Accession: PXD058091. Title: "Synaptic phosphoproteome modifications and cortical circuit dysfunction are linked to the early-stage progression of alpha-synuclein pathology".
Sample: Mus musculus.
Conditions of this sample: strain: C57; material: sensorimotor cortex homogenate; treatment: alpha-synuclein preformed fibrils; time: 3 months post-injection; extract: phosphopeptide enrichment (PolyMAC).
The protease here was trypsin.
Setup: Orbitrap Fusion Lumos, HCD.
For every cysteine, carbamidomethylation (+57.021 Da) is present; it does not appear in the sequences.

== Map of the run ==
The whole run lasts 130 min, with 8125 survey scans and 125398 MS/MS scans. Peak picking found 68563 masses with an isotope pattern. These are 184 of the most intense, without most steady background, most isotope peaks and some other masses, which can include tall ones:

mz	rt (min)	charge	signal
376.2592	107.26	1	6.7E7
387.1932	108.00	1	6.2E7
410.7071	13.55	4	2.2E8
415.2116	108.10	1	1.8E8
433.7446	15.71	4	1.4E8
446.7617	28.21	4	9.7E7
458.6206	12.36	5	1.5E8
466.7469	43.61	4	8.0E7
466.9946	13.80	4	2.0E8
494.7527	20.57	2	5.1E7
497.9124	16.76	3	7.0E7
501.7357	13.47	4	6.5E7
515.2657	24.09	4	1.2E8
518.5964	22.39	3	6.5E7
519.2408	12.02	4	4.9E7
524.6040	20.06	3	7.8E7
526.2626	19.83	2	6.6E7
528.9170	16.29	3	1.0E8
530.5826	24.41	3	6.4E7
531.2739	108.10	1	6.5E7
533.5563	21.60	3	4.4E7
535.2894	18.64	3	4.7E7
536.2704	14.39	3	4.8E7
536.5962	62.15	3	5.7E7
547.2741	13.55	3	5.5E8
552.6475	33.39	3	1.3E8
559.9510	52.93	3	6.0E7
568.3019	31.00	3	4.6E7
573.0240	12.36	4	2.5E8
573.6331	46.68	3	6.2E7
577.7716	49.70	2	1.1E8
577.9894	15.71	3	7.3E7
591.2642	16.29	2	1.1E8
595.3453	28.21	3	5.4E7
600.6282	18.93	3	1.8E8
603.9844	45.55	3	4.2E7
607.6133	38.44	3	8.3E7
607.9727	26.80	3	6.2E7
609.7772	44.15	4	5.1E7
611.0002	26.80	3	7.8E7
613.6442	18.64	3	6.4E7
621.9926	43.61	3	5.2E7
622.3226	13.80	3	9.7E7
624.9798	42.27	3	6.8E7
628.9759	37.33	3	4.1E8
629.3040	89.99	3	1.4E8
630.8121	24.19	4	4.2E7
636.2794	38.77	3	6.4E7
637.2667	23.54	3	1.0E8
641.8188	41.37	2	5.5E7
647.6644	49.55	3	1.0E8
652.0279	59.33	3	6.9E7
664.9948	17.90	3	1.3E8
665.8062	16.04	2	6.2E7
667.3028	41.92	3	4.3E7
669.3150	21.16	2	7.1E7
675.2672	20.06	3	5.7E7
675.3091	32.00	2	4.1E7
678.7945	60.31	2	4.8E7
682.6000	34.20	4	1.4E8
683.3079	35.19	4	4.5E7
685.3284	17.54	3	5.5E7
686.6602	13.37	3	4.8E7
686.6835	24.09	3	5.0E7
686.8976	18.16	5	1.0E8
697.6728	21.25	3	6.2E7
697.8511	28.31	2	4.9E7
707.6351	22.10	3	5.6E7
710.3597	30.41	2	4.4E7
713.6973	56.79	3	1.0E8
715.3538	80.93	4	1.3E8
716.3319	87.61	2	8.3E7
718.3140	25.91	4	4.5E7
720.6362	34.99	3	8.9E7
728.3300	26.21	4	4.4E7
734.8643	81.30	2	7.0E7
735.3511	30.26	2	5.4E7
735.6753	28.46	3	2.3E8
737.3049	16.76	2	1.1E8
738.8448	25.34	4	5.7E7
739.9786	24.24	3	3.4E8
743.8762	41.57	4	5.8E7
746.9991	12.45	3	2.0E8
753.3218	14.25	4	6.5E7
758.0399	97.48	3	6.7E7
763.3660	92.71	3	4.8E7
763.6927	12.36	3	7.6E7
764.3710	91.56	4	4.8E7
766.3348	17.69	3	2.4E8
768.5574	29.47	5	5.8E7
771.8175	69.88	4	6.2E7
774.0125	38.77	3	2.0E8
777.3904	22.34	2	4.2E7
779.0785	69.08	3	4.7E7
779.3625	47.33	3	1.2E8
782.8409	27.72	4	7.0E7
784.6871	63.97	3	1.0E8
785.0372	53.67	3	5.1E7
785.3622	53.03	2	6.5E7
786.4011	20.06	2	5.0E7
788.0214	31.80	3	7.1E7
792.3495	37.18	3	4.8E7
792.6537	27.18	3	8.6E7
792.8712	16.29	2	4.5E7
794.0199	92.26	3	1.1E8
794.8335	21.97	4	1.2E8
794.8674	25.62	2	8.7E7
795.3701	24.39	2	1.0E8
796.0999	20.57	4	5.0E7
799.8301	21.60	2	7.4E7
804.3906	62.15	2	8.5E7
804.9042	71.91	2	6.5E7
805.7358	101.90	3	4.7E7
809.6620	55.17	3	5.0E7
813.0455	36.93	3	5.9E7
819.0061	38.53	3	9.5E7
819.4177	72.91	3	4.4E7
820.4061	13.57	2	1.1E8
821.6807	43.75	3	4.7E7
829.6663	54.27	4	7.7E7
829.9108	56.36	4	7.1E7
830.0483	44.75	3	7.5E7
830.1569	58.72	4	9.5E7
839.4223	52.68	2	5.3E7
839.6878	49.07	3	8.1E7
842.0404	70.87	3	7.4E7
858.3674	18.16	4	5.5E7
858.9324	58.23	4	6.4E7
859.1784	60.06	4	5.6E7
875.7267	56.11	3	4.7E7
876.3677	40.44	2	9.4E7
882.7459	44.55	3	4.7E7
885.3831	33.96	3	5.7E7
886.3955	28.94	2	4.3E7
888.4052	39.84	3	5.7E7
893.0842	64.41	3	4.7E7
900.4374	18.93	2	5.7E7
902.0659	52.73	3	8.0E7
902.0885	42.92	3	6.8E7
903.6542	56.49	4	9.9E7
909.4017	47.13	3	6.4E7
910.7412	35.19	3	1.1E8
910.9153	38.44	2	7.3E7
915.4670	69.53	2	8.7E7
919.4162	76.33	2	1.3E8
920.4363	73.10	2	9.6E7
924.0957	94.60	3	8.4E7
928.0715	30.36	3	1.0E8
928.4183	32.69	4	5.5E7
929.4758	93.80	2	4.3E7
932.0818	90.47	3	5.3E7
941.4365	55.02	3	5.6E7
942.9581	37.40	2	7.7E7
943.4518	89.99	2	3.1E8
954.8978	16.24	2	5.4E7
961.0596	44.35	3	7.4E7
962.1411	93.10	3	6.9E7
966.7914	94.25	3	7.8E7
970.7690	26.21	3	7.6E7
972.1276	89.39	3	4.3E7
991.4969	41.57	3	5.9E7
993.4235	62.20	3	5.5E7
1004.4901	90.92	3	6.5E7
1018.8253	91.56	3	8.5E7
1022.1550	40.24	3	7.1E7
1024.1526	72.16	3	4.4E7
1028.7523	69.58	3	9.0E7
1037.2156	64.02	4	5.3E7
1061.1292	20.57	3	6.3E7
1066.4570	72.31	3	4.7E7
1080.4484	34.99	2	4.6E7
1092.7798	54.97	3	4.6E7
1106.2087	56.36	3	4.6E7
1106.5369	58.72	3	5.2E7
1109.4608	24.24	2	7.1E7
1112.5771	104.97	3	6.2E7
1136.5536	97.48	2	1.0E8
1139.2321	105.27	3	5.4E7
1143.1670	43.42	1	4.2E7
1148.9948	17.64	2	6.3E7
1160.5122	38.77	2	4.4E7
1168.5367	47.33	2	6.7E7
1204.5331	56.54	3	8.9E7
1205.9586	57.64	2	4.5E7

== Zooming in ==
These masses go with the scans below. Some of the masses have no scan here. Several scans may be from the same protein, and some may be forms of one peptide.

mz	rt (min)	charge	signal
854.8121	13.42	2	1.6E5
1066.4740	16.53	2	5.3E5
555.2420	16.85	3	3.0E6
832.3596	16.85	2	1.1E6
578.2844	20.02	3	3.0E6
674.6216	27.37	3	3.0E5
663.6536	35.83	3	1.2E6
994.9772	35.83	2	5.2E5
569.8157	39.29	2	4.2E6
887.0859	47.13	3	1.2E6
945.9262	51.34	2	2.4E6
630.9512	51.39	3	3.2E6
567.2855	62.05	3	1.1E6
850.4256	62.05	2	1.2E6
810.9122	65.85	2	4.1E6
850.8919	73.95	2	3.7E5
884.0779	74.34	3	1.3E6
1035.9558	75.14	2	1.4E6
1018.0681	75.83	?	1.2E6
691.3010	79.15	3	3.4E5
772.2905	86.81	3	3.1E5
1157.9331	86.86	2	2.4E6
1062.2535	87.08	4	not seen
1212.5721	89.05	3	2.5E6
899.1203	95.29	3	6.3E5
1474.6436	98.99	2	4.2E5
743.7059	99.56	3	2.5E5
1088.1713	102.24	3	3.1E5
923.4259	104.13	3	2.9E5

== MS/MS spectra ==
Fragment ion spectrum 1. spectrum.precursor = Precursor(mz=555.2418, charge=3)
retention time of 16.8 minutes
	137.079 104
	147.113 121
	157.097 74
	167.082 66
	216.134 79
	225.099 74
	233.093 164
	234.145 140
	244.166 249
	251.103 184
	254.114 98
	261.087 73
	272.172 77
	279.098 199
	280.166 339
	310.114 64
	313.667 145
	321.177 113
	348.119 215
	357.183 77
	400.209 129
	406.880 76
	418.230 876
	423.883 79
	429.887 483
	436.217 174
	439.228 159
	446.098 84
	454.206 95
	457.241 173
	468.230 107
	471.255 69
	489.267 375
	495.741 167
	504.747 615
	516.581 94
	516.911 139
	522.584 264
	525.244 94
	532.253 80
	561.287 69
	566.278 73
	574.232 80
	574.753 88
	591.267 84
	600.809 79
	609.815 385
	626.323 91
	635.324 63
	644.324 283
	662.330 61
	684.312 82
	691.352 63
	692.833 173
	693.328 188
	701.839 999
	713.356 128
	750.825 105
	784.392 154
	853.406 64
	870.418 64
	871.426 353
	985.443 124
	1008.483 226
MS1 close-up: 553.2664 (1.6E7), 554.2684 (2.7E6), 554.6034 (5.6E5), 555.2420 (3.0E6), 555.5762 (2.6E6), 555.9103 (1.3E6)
Identified fragments: 147.11 (y1 +K), 234.15 (y2 +S), 321.18 (y3 +S), 418.23 (y4 +P), 489.27 (y5 +A), 626.32 (y6 +H), 313.67 (y6++), 713.36 (y7 +S), 357.18 (y7++), 784.39 (y8 +A), 871.43 (y9 +S), 436.22 (y9++), 1008.48 (y10 +H), 504.75 (y10++), 561.29 (y11++ +L), 609.82 (y12++ +P), 406.88 (y12+++), 750.83 (y14++ +DS(+79.97)), 279.10 (b2 +YD), 446.10 (b3 +S(+79.97)), 216.13 (y2-H2O), 471.26 (y5-H2O), 495.74 (y10-H2O++), 600.81 (y12-H2O++), 644.32 (y13-H3PO4++), 684.31 (y13-H2O++), 701.84 (y14-H3PO4++), 261.09 (b2-H2O), 348.12 (b3-H3PO4), 574.75 (b11-H3PO4++), 251.10 (a2), 522.58 (parent-H3PO4+++), 225.10 (int HS)
Best hit: YDS(+79.97)PLHSASHAPSSK, probability 99%

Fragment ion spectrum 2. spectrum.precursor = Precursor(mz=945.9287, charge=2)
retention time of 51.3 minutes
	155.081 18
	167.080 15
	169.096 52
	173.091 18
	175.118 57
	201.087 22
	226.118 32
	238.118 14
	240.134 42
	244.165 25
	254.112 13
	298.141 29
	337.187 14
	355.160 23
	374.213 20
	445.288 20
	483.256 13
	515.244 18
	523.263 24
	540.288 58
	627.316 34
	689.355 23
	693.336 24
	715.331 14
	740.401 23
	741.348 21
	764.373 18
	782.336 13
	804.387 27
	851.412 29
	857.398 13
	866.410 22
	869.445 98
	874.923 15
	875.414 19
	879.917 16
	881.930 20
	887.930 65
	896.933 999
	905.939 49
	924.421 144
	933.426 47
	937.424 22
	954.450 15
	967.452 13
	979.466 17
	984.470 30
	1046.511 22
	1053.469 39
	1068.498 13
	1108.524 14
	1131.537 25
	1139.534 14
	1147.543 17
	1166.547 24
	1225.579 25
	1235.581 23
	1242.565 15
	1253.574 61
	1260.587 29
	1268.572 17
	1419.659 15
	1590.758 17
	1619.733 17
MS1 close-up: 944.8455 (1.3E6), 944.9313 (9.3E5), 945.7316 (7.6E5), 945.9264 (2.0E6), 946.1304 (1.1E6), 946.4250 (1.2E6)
Identified fragments: 175.12 (y1 +R), 374.21 (y3 +AQ), 924.42 (b8), 1053.47 (b9 +E), 1166.55 (b10 +L), 1253.57 (b11 +S), 540.29 (y5-H3PO4), 627.32 (y6-H3PO4), 740.40 (y7-H3PO4), 869.45 (y8-H3PO4), 984.47 (y9-H3PO4), 1131.54 (y10-H3PO4), 1260.59 (y11-H3PO4), 1235.58 (b11-H2O), 1419.66 (b13-H3PO4), 1225.58 (a11), 896.93 (parent-H3PO4++)
Best hit: AFTGREFDELSPS(+79.97)AQR, probability 85%

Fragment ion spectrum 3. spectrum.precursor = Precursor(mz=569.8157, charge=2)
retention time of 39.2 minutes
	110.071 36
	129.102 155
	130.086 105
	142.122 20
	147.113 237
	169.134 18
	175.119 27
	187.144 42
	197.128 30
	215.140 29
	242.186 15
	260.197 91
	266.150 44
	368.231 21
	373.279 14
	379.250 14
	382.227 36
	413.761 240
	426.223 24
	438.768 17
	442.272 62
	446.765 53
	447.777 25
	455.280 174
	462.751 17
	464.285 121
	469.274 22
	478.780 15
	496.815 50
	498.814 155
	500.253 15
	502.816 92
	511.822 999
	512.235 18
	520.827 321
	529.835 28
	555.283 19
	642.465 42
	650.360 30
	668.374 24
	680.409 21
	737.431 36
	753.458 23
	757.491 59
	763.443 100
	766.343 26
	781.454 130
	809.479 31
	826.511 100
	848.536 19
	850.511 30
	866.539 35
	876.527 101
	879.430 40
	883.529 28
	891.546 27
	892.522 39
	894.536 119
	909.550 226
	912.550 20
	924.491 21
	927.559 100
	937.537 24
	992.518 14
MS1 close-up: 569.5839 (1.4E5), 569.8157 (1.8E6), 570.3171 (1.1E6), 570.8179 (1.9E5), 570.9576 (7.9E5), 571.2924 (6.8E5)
Identified fragments: 147.11 (y1 +K), 260.20 (y2 +I), 373.28 (y3 +L), 642.47 (y5 +RL), 757.49 (y6 +D), 379.25 (y6++), 924.49 (y7 +S(+79.97)), 462.75 (y7++), 215.14 (b2 +IT), 766.34 (b6), 879.43 (b7 +L), 992.52 (b8 +I), 129.10 (y1-H2O), 130.09 (y1-NH3), 242.19 (y2-H2O), 826.51 (y7-H3PO4), 413.76 (y7-H3PO4++), 927.56 (y8-H3PO4), 464.29 (y8-H3PO4++), 197.13 (b2-H2O), 555.28 (b5-H3PO4), 668.37 (b6-H3PO4), 781.45 (b7-H3PO4), 894.54 (b8-H3PO4), 447.78 (b8-H3PO4++), 187.14 (a2), 520.83 (parent-H3PO4++)
Best hit: ITS(+79.97)DRLLIK, probability 99%

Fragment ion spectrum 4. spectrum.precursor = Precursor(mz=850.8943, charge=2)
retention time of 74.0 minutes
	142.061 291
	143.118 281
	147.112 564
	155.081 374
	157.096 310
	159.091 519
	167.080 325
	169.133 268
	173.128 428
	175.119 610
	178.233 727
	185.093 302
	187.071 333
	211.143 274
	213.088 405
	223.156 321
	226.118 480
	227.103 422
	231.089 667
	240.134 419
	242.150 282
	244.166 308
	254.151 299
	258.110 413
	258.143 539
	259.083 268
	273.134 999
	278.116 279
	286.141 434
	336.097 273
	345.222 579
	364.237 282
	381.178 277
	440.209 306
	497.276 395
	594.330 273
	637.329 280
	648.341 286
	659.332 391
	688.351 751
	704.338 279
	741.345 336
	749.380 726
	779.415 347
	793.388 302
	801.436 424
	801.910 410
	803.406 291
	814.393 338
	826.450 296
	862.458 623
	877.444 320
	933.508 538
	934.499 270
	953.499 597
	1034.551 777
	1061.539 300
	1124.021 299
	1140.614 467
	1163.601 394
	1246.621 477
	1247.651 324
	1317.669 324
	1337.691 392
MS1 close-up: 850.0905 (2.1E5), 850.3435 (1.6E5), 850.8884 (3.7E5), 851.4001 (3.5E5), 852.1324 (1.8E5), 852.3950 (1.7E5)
Identified fragments: 147.11 (y1 +K), 648.34 (y5), 749.38 (y6 +T), 862.46 (y7 +L), 933.51 (y8 +A), 1034.55 (y9 +T), 1163.60 (y10 +E), 157.10 (b2 +VG), 286.14 (b3 +E), 1246.62 (y11-H3PO4), 1317.67 (y12-H3PO4), 659.33 (y12-H3PO4++), 440.21 (b5-H3PO4), 741.35 (b8-H3PO4), 258.14 (a3), 801.91 (parent-H3PO4++)
Best hit: VGEAT(+79.97)ETALTCLVEK, probability 99%

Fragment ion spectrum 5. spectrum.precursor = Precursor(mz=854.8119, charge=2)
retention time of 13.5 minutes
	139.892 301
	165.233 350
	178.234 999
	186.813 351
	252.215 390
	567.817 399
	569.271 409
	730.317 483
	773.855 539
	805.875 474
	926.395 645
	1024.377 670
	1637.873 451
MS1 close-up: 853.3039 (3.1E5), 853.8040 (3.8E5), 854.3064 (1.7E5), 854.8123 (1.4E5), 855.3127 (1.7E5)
Identified fragments: no assignments
Best hit: not identified

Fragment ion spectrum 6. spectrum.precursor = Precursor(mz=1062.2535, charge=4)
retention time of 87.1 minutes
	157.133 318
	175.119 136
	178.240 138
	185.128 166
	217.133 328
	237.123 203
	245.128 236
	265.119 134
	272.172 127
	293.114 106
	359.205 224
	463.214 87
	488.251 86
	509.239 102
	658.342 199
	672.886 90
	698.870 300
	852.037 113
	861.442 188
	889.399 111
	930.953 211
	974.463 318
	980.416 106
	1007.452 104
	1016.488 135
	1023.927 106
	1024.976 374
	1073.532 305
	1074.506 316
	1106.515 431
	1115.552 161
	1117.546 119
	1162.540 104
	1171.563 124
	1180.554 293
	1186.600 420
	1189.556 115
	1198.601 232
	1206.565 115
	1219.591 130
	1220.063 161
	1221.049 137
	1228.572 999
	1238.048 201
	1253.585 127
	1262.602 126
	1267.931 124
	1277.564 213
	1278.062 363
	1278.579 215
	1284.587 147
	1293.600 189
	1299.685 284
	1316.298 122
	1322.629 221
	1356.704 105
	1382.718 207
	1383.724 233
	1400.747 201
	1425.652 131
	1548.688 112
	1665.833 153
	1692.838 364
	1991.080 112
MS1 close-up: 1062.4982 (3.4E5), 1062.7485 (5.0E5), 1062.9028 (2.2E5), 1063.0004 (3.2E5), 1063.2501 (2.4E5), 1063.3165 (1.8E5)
Identified fragments: 175.12 (y1 +R), 272.17 (y2 +P), 359.21 (y3 +S), 488.25 (y4 +E), 658.34 (y6 +LG), 1277.56 (y21++), 852.04 (y21+++), 185.13 (b2 +AI), 463.21 (b4 +YD), 861.44 (b7 +IER), 1073.53 (b9 +PD), 1186.60 (b10 +L), 1299.69 (b11 +I), 1400.75 (b12 +T), 1692.84 (b14 +YE), 1253.59 (b31+++), 698.87 (y12-H3PO4++), 930.95 (y16-H3PO4++), 974.46 (y17-H3PO4++), 1024.98 (y18-H3PO4++), 1106.52 (y19-H3PO4++), 1228.57 (y21-H3PO4++), 1382.72 (b12-H2O), 1383.72 (b12-NH3), 157.13 (a2), 217.13 (int PF-CO), 237.12 (int TY-CO), 245.13 (int PF), 265.12 (int TY), 293.11 (int YE), 509.24 (int PFYT), 1278.06 (y21++ iso1)
Best hit: AIYDIERPDLITYEPFYTSGYEDKQERQS(+79.97)LGESPR, probability 85%

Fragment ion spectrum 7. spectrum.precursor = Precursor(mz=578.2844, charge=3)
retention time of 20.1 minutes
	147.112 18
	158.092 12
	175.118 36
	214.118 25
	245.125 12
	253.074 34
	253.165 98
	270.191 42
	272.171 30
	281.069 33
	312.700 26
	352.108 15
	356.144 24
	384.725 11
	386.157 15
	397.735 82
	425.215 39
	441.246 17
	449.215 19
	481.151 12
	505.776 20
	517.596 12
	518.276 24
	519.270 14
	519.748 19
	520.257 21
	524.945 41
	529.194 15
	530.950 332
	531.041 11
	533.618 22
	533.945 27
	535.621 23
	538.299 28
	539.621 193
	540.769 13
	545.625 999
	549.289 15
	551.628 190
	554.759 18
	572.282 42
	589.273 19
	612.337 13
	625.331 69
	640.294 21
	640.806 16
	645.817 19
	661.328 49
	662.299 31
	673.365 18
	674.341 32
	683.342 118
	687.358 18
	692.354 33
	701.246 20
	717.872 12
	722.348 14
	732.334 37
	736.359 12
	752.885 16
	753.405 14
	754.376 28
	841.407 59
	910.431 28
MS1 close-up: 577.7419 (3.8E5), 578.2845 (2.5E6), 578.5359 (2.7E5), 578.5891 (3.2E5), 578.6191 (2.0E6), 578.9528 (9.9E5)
Identified fragments: 175.12 (y1 +R), 425.22 (y3 +YS), 538.30 (y4 +I), 625.33 (y5 +S), 754.38 (y6 +E), 841.41 (y7 +S), 732.33 (y12++), 270.19 (b2 +LR), 312.70 (b5++ +PTR), 554.76 (b9++), 736.36 (b12++ +SIY), 158.09 (y1-NH3), 245.13 (y2-NH3), 910.43 (y8-H3PO4), 683.34 (y12-H3PO4++), 253.17 (b2-NH3), 397.74 (b7-H3PO4++), 441.25 (b8-H3PO4++), 505.78 (b9-H3PO4++), 549.29 (b10-H3PO4++), 589.27 (b10-H2O++), 645.82 (b11-H2O++), 687.36 (b12-H3PO4++), 545.63 (parent-H3PO4+++), 572.28 (parent-H2O+++)
Best hit: LRPTRTS(+79.97)SESIYSR, probability 80% or LRPTRT(+79.97)SSESIYSR, probability 10%

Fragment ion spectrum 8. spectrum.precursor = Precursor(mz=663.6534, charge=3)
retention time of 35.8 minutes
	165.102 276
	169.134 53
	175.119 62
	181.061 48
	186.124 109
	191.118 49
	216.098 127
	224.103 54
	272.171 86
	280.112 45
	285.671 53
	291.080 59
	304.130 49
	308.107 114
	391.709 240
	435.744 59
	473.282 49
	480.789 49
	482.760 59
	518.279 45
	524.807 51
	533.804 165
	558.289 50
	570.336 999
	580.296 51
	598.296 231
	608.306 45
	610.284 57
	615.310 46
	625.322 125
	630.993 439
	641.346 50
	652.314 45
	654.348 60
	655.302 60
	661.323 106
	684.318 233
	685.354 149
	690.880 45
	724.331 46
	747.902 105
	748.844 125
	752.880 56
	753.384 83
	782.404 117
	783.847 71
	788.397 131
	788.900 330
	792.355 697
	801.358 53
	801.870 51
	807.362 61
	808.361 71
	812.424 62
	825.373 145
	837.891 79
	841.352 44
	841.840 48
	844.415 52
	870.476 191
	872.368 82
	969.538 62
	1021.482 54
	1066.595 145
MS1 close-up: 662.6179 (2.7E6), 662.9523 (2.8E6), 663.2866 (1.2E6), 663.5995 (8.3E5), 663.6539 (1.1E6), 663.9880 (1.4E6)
Identified fragments: 175.12 (y1 +R), 473.28 (y5), 570.34 (y6 +P), 285.67 (y6++), 685.35 (y7 +D), 870.48 (y9 +GK), 435.74 (y9++), 969.54 (y10 +V), 1066.60 (y11 +P), 533.80 (y11++), 641.35 (y13++ +NT), 690.88 (y14++ +V), 747.90 (y15++ +N), 812.42 (y16++ +E), 610.28 (b6-H3PO4), 724.33 (b7-H3PO4), 825.37 (b8-H3PO4), 1021.48 (b10-H3PO4), 661.32 (b13-H3PO4++), 630.99 (parent-H3PO4+++), 186.12 (int GK), 216.10 (int NT), 655.30 (int PTENVN)
Best hit: S(+79.97)PTENVNTPVGKDPGLAGR, probability 95% or SPT(+79.97)ENVNTPVGKDPGLAGR, probability 5%

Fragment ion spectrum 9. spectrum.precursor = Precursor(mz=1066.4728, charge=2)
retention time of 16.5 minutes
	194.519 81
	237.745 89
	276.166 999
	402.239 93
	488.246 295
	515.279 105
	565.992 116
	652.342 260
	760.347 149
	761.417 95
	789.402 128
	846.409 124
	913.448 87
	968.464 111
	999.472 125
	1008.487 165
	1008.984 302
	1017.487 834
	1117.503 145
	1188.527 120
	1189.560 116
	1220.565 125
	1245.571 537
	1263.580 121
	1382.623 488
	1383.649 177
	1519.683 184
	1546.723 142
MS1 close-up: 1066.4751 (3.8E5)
Identified fragments: 276.17 (y2 +TR), 488.25 (y4 +PD), 515.28 (b5), 652.34 (b6 +H), 789.40 (b7 +H), 1220.57 (b12), 1117.50 (y11-H3PO4), 1245.57 (y13-H3PO4), 1382.62 (y14-H3PO4), 1519.68 (y15-H3PO4), 760.35 (y15-H3PO4++), 1546.72 (b16-H3PO4), 1017.49 (parent-H3PO4++)
Best hit: LSQSVHHGASSEGSLS(+79.97)PDTR, probability 75% or LSQSVHHGASSEGS(+79.97)LSPDTR, probability 10%

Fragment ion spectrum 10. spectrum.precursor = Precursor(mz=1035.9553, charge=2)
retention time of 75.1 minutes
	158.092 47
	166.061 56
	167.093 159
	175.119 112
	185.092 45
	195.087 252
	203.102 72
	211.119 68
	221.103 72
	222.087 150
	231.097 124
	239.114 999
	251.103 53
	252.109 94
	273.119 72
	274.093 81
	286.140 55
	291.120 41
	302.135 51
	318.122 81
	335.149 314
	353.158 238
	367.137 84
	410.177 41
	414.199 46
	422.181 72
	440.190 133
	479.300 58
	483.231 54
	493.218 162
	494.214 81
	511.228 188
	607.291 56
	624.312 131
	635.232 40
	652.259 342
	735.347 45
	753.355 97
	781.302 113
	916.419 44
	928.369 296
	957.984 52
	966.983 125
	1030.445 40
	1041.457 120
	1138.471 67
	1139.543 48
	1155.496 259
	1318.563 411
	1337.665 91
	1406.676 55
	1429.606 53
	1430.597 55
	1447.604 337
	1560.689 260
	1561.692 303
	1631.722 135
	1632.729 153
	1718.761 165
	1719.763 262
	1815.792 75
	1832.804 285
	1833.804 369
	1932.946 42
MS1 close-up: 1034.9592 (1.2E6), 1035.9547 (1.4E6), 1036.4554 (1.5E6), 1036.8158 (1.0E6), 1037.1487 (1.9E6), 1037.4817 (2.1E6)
Identified fragments: 175.12 (y1 +R), 335.15 (y2 +C), 652.26 (y5 +GME), 781.30 (y6 +E), 928.37 (y7 +F), 1041.46 (y8 +I), 1155.50 (y9 +N), 1318.56 (y10 +Y), 1447.60 (y11 +E), 1560.69 (y12 +L), 1631.72 (y13 +A), 1718.76 (y14 +S), 1832.80 (y15 +N), 239.11 (b2 +TH), 353.16 (b3 +N), 440.19 (b4 +S), 511.23 (b5 +A), 624.31 (b6 +L), 753.36 (b7 +E), 916.42 (b8 +Y), 158.09 (y1-NH3), 318.12 (y2-NH3), 635.23 (y5-NH3), 1138.47 (y9-NH3), 1429.61 (y11-H2O), 1815.79 (y15-NH3), 221.10 (b2-H2O), 422.18 (b4-H2O), 493.22 (b5-H2O), 607.29 (b6-NH3), 735.35 (b7-H2O), 211.12 (a2), 483.23 (a5), 252.11 (int HN), 273.12 (int NSA), 410.18 (int HNSA), 1430.60 (y11-H2O iso1), 1561.69 (y12 iso1), 1632.73 (y13 iso1), 1719.76 (y14 iso1), 1833.80 (y15 iso1)
Best hit: THNSALEYNIFEGMECR, probability 99%

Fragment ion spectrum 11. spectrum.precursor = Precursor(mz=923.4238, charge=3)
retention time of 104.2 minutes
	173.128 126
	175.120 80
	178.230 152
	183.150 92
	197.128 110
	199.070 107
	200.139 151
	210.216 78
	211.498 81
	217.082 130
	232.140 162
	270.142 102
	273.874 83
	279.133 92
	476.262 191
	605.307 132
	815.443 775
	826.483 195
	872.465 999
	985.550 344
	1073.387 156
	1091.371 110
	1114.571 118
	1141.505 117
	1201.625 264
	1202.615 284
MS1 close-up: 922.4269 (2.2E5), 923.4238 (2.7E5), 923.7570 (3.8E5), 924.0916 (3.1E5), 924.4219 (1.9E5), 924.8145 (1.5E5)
Identified fragments: 175.12 (y1 +R), 232.14 (y2 +G), 476.26 (y4 +LM), 605.31 (y5 +E), 815.44 (y7 +PL), 872.47 (y8 +G), 985.55 (y9 +L), 1201.63 (y11 +SE), 1073.39 (b9-H2O), 199.07 (int DT-H2O), 217.08 (int DT)
Best hit: KGS(+79.97)LS(+79.97)IEDTFESISELGPLELMGR, probability 25% or KGSLS(+79.97)IEDTFES(+79.97)ISELGPLELMGR, probability 20% or KGS(+79.97)LSIEDTFES(+79.97)ISELGPLELMGR, probability 15% or KGSLS(+79.97)IEDT(+79.97)FESISELGPLELMGR, probability 10%

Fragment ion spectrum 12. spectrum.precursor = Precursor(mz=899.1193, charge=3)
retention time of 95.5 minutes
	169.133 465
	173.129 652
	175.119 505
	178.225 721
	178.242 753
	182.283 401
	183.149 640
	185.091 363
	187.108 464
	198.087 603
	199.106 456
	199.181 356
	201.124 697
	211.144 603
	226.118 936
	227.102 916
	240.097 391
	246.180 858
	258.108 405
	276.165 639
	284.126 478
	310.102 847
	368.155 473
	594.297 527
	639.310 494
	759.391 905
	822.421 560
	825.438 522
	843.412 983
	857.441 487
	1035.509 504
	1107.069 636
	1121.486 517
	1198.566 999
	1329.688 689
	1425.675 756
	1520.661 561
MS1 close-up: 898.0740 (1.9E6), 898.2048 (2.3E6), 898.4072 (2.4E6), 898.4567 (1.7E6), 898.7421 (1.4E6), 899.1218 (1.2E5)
Identified fragments: no assignments
Best hit: none found

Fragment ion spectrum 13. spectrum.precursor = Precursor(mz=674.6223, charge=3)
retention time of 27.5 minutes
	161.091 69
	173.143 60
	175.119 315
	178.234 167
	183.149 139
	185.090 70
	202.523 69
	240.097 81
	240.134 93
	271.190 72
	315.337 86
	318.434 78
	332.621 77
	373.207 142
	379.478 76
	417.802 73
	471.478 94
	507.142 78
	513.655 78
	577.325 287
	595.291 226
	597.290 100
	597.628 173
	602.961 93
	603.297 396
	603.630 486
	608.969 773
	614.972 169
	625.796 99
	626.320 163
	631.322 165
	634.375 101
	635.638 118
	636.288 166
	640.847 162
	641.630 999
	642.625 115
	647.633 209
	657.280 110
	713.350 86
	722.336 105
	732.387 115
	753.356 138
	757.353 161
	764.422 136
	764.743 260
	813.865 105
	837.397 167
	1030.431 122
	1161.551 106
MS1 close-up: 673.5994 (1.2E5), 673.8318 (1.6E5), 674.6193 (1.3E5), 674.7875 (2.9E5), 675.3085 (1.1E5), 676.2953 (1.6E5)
Identified fragments: no assignments
Best hit: unidentified

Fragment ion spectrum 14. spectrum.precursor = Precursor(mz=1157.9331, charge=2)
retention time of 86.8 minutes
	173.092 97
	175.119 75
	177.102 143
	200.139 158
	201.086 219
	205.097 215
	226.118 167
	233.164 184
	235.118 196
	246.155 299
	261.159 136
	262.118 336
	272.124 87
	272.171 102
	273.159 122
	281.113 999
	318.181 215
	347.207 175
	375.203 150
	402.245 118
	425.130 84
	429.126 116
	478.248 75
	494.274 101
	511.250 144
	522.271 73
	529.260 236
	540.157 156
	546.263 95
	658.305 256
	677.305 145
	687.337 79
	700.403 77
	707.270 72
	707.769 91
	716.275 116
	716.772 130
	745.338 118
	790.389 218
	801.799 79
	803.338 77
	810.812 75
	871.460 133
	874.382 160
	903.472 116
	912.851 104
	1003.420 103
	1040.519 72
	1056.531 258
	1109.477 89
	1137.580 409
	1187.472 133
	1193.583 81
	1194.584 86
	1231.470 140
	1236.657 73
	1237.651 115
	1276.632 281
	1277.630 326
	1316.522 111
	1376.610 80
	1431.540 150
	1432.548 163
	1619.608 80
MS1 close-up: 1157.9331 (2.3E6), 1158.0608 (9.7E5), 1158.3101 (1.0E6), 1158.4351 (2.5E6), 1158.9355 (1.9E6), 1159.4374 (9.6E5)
Identified fragments: 281.11 (y2 +FD), 201.09 (b2 +AE), 272.12 (b3 +A), 529.26 (b5 +KE), 658.31 (b6 +E), 745.34 (b7 +S), 874.38 (b8 +E), 1003.42 (b9 +E), 511.25 (b5-H2O), 1187.47 (b11-H3PO4), 1316.52 (b12-H3PO4), 1431.54 (b13-H3PO4), 716.28 (b13-H3PO4++), 1619.61 (b15-H3PO4), 173.09 (a2), 262.12 (int GFG), 318.18 (int FGL), 375.20 (int GFGL), 716.77 (b13-H3PO4++ iso1), 1432.55 (b13-H3PO4 iso1)
Best hit: AEAKEESEES(+79.97)DEDMGFGLFD, probability 99%

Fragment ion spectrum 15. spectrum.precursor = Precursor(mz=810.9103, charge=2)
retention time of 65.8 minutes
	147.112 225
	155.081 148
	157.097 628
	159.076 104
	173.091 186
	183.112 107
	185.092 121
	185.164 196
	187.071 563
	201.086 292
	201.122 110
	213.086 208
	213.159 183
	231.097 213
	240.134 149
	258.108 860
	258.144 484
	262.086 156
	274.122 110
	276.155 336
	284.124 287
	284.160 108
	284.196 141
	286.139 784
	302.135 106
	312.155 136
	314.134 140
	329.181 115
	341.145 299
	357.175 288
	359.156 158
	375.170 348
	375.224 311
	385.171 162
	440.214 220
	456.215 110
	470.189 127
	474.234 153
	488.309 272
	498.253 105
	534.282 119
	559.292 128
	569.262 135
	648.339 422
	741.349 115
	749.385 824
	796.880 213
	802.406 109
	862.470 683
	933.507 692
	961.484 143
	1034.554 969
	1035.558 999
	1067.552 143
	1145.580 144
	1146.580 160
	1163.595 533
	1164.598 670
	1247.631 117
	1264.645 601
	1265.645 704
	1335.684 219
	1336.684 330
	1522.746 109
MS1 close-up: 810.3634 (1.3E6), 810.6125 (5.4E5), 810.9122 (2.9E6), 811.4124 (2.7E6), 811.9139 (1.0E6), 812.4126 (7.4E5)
Against scan 4, this peptide measures about 79.97 Da lighter. The peaks in common include that scan's b3, y1, y5, y6, y7, y8, y9 and y10.
Identified fragments: 147.11 (y1 +K), 276.16 (y2 +E), 375.22 (y3 +V), 488.31 (y4 +L), 648.34 (y5 +C), 749.39 (y6 +T), 862.47 (y7 +L), 933.51 (y8 +A), 1034.55 (y9 +T), 1163.60 (y10 +E), 1264.65 (y11 +T), 1335.68 (y12 +A), 157.10 (b2 +VG), 286.14 (b3 +E), 357.18 (b4 +A), 1145.58 (y10-H2O), 1146.58 (y10-NH3), 440.21 (b5-H2O), 569.26 (b6-H2O), 258.14 (a3), 329.18 (a4), 155.08 (int AT-H2O), 159.08 (int GE-CO), 173.09 (int AT), 185.16 (int LV-CO), 187.07 (int GE), 201.09 (int EA), 213.09 (int TE-H2O), 213.16 (int LV), 231.10 (int TE), 258.11 (int GEA), 262.09 (int TC), 274.12 (int CL), 284.12 (int EAT-H2O), 302.14 (int EAT), 359.16 (int GEAT), 375.17 (int LTC), 474.23 (int TCLV), 1035.56 (y9 iso1), 1164.60 (y10 iso1), 1265.65 (y11 iso1), 1336.68 (y12 iso1)
Best hit: VGEATETALTCLVEK, probability 99%

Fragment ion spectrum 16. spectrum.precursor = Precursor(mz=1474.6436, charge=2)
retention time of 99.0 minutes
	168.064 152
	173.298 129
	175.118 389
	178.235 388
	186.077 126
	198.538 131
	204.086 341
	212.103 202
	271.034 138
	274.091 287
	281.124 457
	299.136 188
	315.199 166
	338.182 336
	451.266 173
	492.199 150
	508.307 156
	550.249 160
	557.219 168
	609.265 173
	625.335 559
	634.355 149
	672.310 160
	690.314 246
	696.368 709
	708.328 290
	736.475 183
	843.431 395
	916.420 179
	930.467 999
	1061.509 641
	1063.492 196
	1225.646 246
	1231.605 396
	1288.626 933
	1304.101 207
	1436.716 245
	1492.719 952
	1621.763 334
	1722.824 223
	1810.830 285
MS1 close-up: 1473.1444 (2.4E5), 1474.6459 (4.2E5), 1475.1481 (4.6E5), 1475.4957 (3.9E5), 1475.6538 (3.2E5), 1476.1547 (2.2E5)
Identified fragments: 175.12 (y1 +R), 338.18 (y2 +Y), 451.27 (y3 +L), 625.34 (y5 +SS), 696.37 (y6 +A), 843.43 (y7 +F), 930.47 (y8 +S), 1061.51 (y9 +M), 1231.61 (y11 +GI), 1288.63 (y12 +G), 1492.72 (y14 +GF), 1621.76 (y15 +E), 1722.82 (y16 +T), 212.10 (int PN), 281.12 (int PNS-H2O), 299.14 (int PNS)
Best hit: ASS(+79.97)PNSTVSNNSTEGFGGIMSFASSLYR, probability 35% or ASSPNS(+79.97)TVSNNSTEGFGGIMSFASSLYR, probability 15% or ASSPNST(+79.97)VSNNSTEGFGGIMSFASSLYR, probability 10% or ASSPNSTVS(+79.97)NNSTEGFGGIMSFASSLYR, probability 10%

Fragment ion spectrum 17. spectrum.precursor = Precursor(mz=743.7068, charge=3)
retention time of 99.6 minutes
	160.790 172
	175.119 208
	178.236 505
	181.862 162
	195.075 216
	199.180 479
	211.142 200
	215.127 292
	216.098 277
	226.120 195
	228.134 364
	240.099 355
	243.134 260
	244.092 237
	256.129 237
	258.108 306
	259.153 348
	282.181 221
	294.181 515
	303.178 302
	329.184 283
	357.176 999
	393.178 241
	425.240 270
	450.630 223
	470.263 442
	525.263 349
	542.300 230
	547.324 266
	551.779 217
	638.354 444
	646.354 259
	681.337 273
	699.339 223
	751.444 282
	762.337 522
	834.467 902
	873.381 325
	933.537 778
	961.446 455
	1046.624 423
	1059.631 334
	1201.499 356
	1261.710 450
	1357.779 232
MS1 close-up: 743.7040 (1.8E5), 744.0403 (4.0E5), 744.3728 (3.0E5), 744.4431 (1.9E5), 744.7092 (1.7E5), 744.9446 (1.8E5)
Identified fragments: 294.18 (y2 +FK), 762.34 (y6), 961.45 (y8 +AQ), 228.13 (b2 +IN), 357.18 (b3 +E), 470.26 (b4 +I), 873.38 (y7-NH3), 1201.50 (y10-NH3), 751.44 (b7-H2O), 329.18 (a3)
Best hit: INEILSVLEQEAQSS(+79.97)TLFK, probability 40% or INEILSVLEQEAQSST(+79.97)LFK, probability 25% or INEILSVLEQEAQS(+79.97)STLFK, probability 15%
Likely interfering peptide: LISQIVSSITASLR (2+), giving 175.12 (y1), 834.47 (y8), 933.54 (y9), 1046.62 (y10), 1261.71 (y12)

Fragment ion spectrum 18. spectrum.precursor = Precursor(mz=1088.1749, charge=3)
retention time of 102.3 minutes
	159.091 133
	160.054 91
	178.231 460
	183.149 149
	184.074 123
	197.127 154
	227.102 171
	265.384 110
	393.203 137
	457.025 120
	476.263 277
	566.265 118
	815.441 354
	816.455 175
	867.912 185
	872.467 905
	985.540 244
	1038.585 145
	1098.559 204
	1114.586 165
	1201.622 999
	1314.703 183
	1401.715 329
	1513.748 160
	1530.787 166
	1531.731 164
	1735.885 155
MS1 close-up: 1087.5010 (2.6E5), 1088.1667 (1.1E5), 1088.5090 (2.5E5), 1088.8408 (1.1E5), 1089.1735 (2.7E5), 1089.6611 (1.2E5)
Identified fragments: 476.26 (y4), 815.44 (y7 +PLE), 872.47 (y8 +G), 985.54 (y9 +L), 1114.59 (y10 +E), 1201.62 (y11 +S), 1314.70 (y12 +I), 1401.72 (y13 +S), 1530.79 (y14 +E), 1513.75 (y14-NH3)
Best hit: GPPS(+79.97)RKGSLS(+79.97)IEDTFESISELGPLELMGR, probability 20% or GPPS(+79.97)RKGS(+79.97)LSIEDTFESISELGPLELMGR, probability 20% or GPPSRKGS(+79.97)LS(+79.97)IEDTFESISELGPLELMGR, probability 20% or GPPS(+79.97)RKGSLSIEDT(+79.97)FESISELGPLELMGR, probability 5%

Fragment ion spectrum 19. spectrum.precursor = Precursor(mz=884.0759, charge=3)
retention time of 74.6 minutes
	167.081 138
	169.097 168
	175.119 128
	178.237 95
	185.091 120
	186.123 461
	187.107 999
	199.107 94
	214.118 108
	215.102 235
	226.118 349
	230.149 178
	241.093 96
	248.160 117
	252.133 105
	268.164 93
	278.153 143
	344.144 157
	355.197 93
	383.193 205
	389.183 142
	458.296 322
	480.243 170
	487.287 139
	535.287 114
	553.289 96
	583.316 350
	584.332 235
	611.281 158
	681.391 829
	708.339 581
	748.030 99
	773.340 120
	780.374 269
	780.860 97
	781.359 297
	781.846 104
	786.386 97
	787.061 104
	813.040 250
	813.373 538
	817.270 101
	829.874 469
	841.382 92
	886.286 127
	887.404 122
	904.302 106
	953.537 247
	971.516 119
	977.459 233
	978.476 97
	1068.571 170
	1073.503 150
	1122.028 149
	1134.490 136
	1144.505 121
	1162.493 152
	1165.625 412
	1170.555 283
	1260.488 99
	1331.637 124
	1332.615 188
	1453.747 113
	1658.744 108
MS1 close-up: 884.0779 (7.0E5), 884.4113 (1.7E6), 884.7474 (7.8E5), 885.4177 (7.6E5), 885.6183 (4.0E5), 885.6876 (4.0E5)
Identified fragments: 248.16 (y2 +TK), 458.30 (y4 +PL), 971.52 (y9), 1068.57 (y10 +P), 1165.63 (y11 +P), 583.32 (y11++), 817.27 (b6), 904.30 (b7 +S), 230.15 (y2-H2O), 886.29 (b7-H2O), 1162.49 (b11-H3PO4)
Best hit: RGCS(+79.97)FESPSTAPQPPGPLMDPLTK, probability 85%

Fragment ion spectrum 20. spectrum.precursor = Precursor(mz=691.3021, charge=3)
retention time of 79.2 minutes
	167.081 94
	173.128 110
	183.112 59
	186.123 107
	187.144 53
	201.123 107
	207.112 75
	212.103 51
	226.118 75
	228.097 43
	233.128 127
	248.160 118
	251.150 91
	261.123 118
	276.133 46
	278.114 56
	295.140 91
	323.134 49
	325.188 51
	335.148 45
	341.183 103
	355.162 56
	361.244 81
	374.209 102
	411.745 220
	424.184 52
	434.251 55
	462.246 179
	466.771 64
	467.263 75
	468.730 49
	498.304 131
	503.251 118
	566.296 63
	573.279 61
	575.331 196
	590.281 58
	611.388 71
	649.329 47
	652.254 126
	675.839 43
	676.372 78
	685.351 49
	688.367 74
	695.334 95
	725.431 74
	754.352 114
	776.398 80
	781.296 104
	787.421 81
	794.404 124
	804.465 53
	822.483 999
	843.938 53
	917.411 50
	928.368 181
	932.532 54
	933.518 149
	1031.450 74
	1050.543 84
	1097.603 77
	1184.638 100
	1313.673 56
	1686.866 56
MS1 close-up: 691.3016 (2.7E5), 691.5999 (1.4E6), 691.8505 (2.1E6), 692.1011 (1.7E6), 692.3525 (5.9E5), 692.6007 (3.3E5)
Compared with scan 10, this peptide measures about 0.99 Da heavier. Shared peaks include scan 10's y2, y5, y6 and y7. Shifted by that mass: that scan's b8 to 917.41.
Identified fragments: 335.15 (y2 +CR), 652.25 (y5 +GME), 781.30 (y6 +E), 928.37 (y7 +F), 917.41 (b8), 1031.45 (b9 +N)
Best hit: THN(+0.98)SALEYNIFEGMECR, probability 65% or THNSALEYN(+0.98)IFEGMECR, probability 15%

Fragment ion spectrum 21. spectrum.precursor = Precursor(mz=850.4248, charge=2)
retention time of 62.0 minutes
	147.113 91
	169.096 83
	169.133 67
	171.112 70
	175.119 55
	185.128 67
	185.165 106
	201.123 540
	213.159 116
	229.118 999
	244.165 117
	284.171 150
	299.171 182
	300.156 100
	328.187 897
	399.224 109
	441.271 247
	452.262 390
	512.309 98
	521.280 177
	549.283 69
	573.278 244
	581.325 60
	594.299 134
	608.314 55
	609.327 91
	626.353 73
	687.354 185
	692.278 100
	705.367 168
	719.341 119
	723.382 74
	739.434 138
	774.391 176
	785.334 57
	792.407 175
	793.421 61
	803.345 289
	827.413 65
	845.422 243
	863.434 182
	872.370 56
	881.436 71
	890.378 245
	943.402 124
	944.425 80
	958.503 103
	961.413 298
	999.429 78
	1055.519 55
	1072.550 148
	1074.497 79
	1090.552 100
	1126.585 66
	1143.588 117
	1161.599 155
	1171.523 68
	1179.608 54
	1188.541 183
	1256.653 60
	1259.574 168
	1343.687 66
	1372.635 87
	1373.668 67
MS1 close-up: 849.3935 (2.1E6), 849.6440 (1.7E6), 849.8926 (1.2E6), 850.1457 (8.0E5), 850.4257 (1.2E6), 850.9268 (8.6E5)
Identified fragments: 147.11 (y1 +K), 284.17 (y2 +H), 452.26 (y4 +PA), 803.35 (y7 +PSS(+79.97)), 890.38 (y8 +S), 961.41 (y9 +A), 1074.50 (y10 +L), 1188.54 (y11 +N), 1259.57 (y12 +A), 229.12 (b2 +DL), 328.19 (b3 +V), 441.27 (b4 +L), 512.31 (b5 +A), 626.35 (b6 +N), 739.43 (b7 +L), 521.28 (y5-H3PO4), 608.31 (y6-H3PO4), 705.37 (y7-H3PO4), 785.33 (y7-H2O), 792.41 (y8-H3PO4), 872.37 (y8-H2O), 863.43 (y9-H3PO4), 943.40 (y9-H2O), 1171.52 (y11-NH3), 1161.60 (y12-H3PO4), 609.33 (b6-NH3), 201.12 (a2), 169.10 (int PA), 185.13 (int LA), 185.17 (int LV-CO), 213.16 (int LV), 299.17 (int LAN)
Best hit: DLVLANLASPSS(+79.97)PAHK, probability 98%

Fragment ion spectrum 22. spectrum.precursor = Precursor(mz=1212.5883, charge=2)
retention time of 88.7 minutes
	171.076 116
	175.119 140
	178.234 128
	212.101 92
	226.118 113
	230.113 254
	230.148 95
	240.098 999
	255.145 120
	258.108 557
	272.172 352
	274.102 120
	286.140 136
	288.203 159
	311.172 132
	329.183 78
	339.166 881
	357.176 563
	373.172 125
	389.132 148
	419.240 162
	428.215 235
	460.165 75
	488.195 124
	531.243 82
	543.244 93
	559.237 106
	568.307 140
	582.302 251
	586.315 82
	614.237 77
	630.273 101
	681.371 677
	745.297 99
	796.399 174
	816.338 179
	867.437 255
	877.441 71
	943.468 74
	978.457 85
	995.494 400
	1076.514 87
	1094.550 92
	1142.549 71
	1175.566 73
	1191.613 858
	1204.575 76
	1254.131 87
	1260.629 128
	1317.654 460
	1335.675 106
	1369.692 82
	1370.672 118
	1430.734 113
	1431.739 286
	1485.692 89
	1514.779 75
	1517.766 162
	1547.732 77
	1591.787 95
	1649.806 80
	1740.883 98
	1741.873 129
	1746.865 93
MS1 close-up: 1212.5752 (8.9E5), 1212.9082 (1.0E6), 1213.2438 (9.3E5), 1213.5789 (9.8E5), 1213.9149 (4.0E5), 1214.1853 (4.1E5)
Identified fragments: 175.12 (y1 +R), 288.20 (y2 +L), 1431.74 (y12), 586.32 (b5), 1317.65 (y11-NH3), 1514.78 (y13-H3PO4), 1740.88 (y15-H3PO4), 568.31 (b5-H2O), 1335.68 (b12-H3PO4), 1741.87 (y15-H3PO4 iso1)
Best hit: ELTKNPET(+79.97)PTELQFIEADLR, probability 85%

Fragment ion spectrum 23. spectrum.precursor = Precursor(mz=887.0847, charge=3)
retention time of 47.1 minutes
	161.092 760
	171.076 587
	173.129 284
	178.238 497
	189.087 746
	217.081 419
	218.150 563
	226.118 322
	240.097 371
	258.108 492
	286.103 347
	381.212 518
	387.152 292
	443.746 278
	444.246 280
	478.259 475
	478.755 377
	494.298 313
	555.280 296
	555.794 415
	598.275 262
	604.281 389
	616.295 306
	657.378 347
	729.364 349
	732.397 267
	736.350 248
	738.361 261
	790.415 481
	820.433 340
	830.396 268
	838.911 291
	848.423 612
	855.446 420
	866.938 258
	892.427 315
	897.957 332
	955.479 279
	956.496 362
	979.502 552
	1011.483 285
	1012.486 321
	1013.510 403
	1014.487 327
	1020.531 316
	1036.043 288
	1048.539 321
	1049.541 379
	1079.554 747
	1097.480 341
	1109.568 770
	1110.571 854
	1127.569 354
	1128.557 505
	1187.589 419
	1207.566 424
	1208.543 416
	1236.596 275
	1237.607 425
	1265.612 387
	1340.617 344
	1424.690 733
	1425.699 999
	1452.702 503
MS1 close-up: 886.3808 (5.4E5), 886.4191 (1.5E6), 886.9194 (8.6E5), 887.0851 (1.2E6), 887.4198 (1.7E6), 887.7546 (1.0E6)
Identified fragments: 218.15 (y2 +AK), 381.21 (y3 +Y), 494.30 (y4 +I), 732.40 (y6 +HT), 443.75 (y8++ +PG), 1207.57 (y11 +PGS(+79.97)), 604.28 (y11++), 189.09 (b2 +TS), 1011.48 (b9), 1452.70 (b14), 478.26 (y9-H3PO4++), 1109.57 (y11-H3PO4), 555.28 (y11-H3PO4++), 171.08 (b2-H2O), 258.11 (b3-H2O), 387.15 (b4-H2O), 161.09 (a2), 444.25 (y8++ iso1), 1012.49 (b9 iso1), 1110.57 (y11-H3PO4 iso1)
Best hit: TSSESIYSRPGSSIPGS(+79.97)PGHTIYAK, probability 90%

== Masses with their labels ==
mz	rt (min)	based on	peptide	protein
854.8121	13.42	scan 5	no label	-
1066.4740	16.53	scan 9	LSQSVHHGASSEGSLS(+79.97)PDTR (site uncertain)	Wasf3
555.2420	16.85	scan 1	YDS(+79.97)PLHSASHAPSSK	Ablim1
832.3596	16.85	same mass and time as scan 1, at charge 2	YDS(+79.97)PLHSASHAPSSK	Ablim1
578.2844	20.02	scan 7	LRPTRTS(+79.97)SESIYSR (site uncertain)	a variant or close relative of Ablim1
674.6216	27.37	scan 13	no label	-
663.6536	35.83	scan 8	S(+79.97)PTENVNTPVGKDPGLAGR (site uncertain)	Madd
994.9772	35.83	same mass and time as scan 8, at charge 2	S(+79.97)PTENVNTPVGKDPGLAGR (site uncertain)	Madd
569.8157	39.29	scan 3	ITS(+79.97)DRLLIK	Dpysl2 (or a close relative)
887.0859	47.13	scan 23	TSSESIYSRPGSSIPGS(+79.97)PGHTIYAK	Ablim1
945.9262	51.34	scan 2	AFTGREFDELSPS(+79.97)AQR	Atp2a2
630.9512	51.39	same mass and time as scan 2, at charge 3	AFTGREFDELSPS(+79.97)AQR	Atp2a2
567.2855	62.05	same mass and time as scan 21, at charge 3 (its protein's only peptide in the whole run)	DLVLANLASPSS(+79.97)PAHK	Terf2 (rests on one peptide)
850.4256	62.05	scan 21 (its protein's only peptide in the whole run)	DLVLANLASPSS(+79.97)PAHK	Terf2 (rests on one peptide)
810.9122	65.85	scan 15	VGEATETALTCLVEK	Atp2a2 (or a close relative)
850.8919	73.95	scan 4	VGEAT(+79.97)ETALTCLVEK	Atp2a2 (or a close relative)
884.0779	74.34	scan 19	RGCS(+79.97)FESPSTAPQPPGPLMDPLTK	Garnl3
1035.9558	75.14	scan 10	THNSALEYNIFEGMECR	Dpysl2
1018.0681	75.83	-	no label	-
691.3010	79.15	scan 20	THN(+0.98)SALEYNIFEGMECR (uncertain)	Dpysl2, if the peptide is right
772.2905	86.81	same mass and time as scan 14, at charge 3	AEAKEESEES(+79.97)DEDMGFGLFD	Rplp0
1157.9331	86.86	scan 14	AEAKEESEES(+79.97)DEDMGFGLFD	Rplp0
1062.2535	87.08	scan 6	AIYDIERPDLITYEPFYTSGYEDKQERQS(+79.97)LGESPR	Ablim1
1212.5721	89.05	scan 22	ELTKNPET(+79.97)PTELQFIEADLR	Syne1
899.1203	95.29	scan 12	no label	-
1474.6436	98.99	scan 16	ASS(+79.97)PNSTVSNNSTEGFGGIMSFASSLYR (only a guess)	Madd, if the peptide is right
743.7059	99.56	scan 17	INEILSVLEQEAQSS(+79.97)TLFK (site uncertain)	Syne1
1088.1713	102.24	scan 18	GPPS(+79.97)RKGSLS(+79.97)IEDTFESISELGPLELMGR (only a guess)	Syt12, if the peptide is right
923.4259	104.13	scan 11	KGS(+79.97)LS(+79.97)IEDTFESISELGPLELMGR (only a guess)	Syt12, if the peptide is right

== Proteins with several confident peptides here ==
- Scans 1, 6, 7 and 23: 4 peptides of Actin-binding LIM protein 1 (Ablim1, Q8K4G5) or of its close relatives.
- Scans 2, 4 and 15: 2 peptides of Sarcoplasmic/endoplasmic reticulum calcium ATPase 2 (Atp2a2, O55143). These scans cover residues 437-451 and 651-666 of its 1044 residues. 1 of the peptides could also come from a close relative.
- Scans 3 and 10: 2 peptides of Dihydropyrimidinase-related protein 2 (Dpysl2, O08553). These scans cover residues 12-20 and 424-440 of its 572 residues. 1 of the peptides could also come from a close relative. Scan 20 may belong here too.
- Scans 17 and 22: 2 peptides of Nesprin-1 (Syne1, Q6ZWR6). These scans cover residues 834-852 and 2261-2280 of its 8799 residues.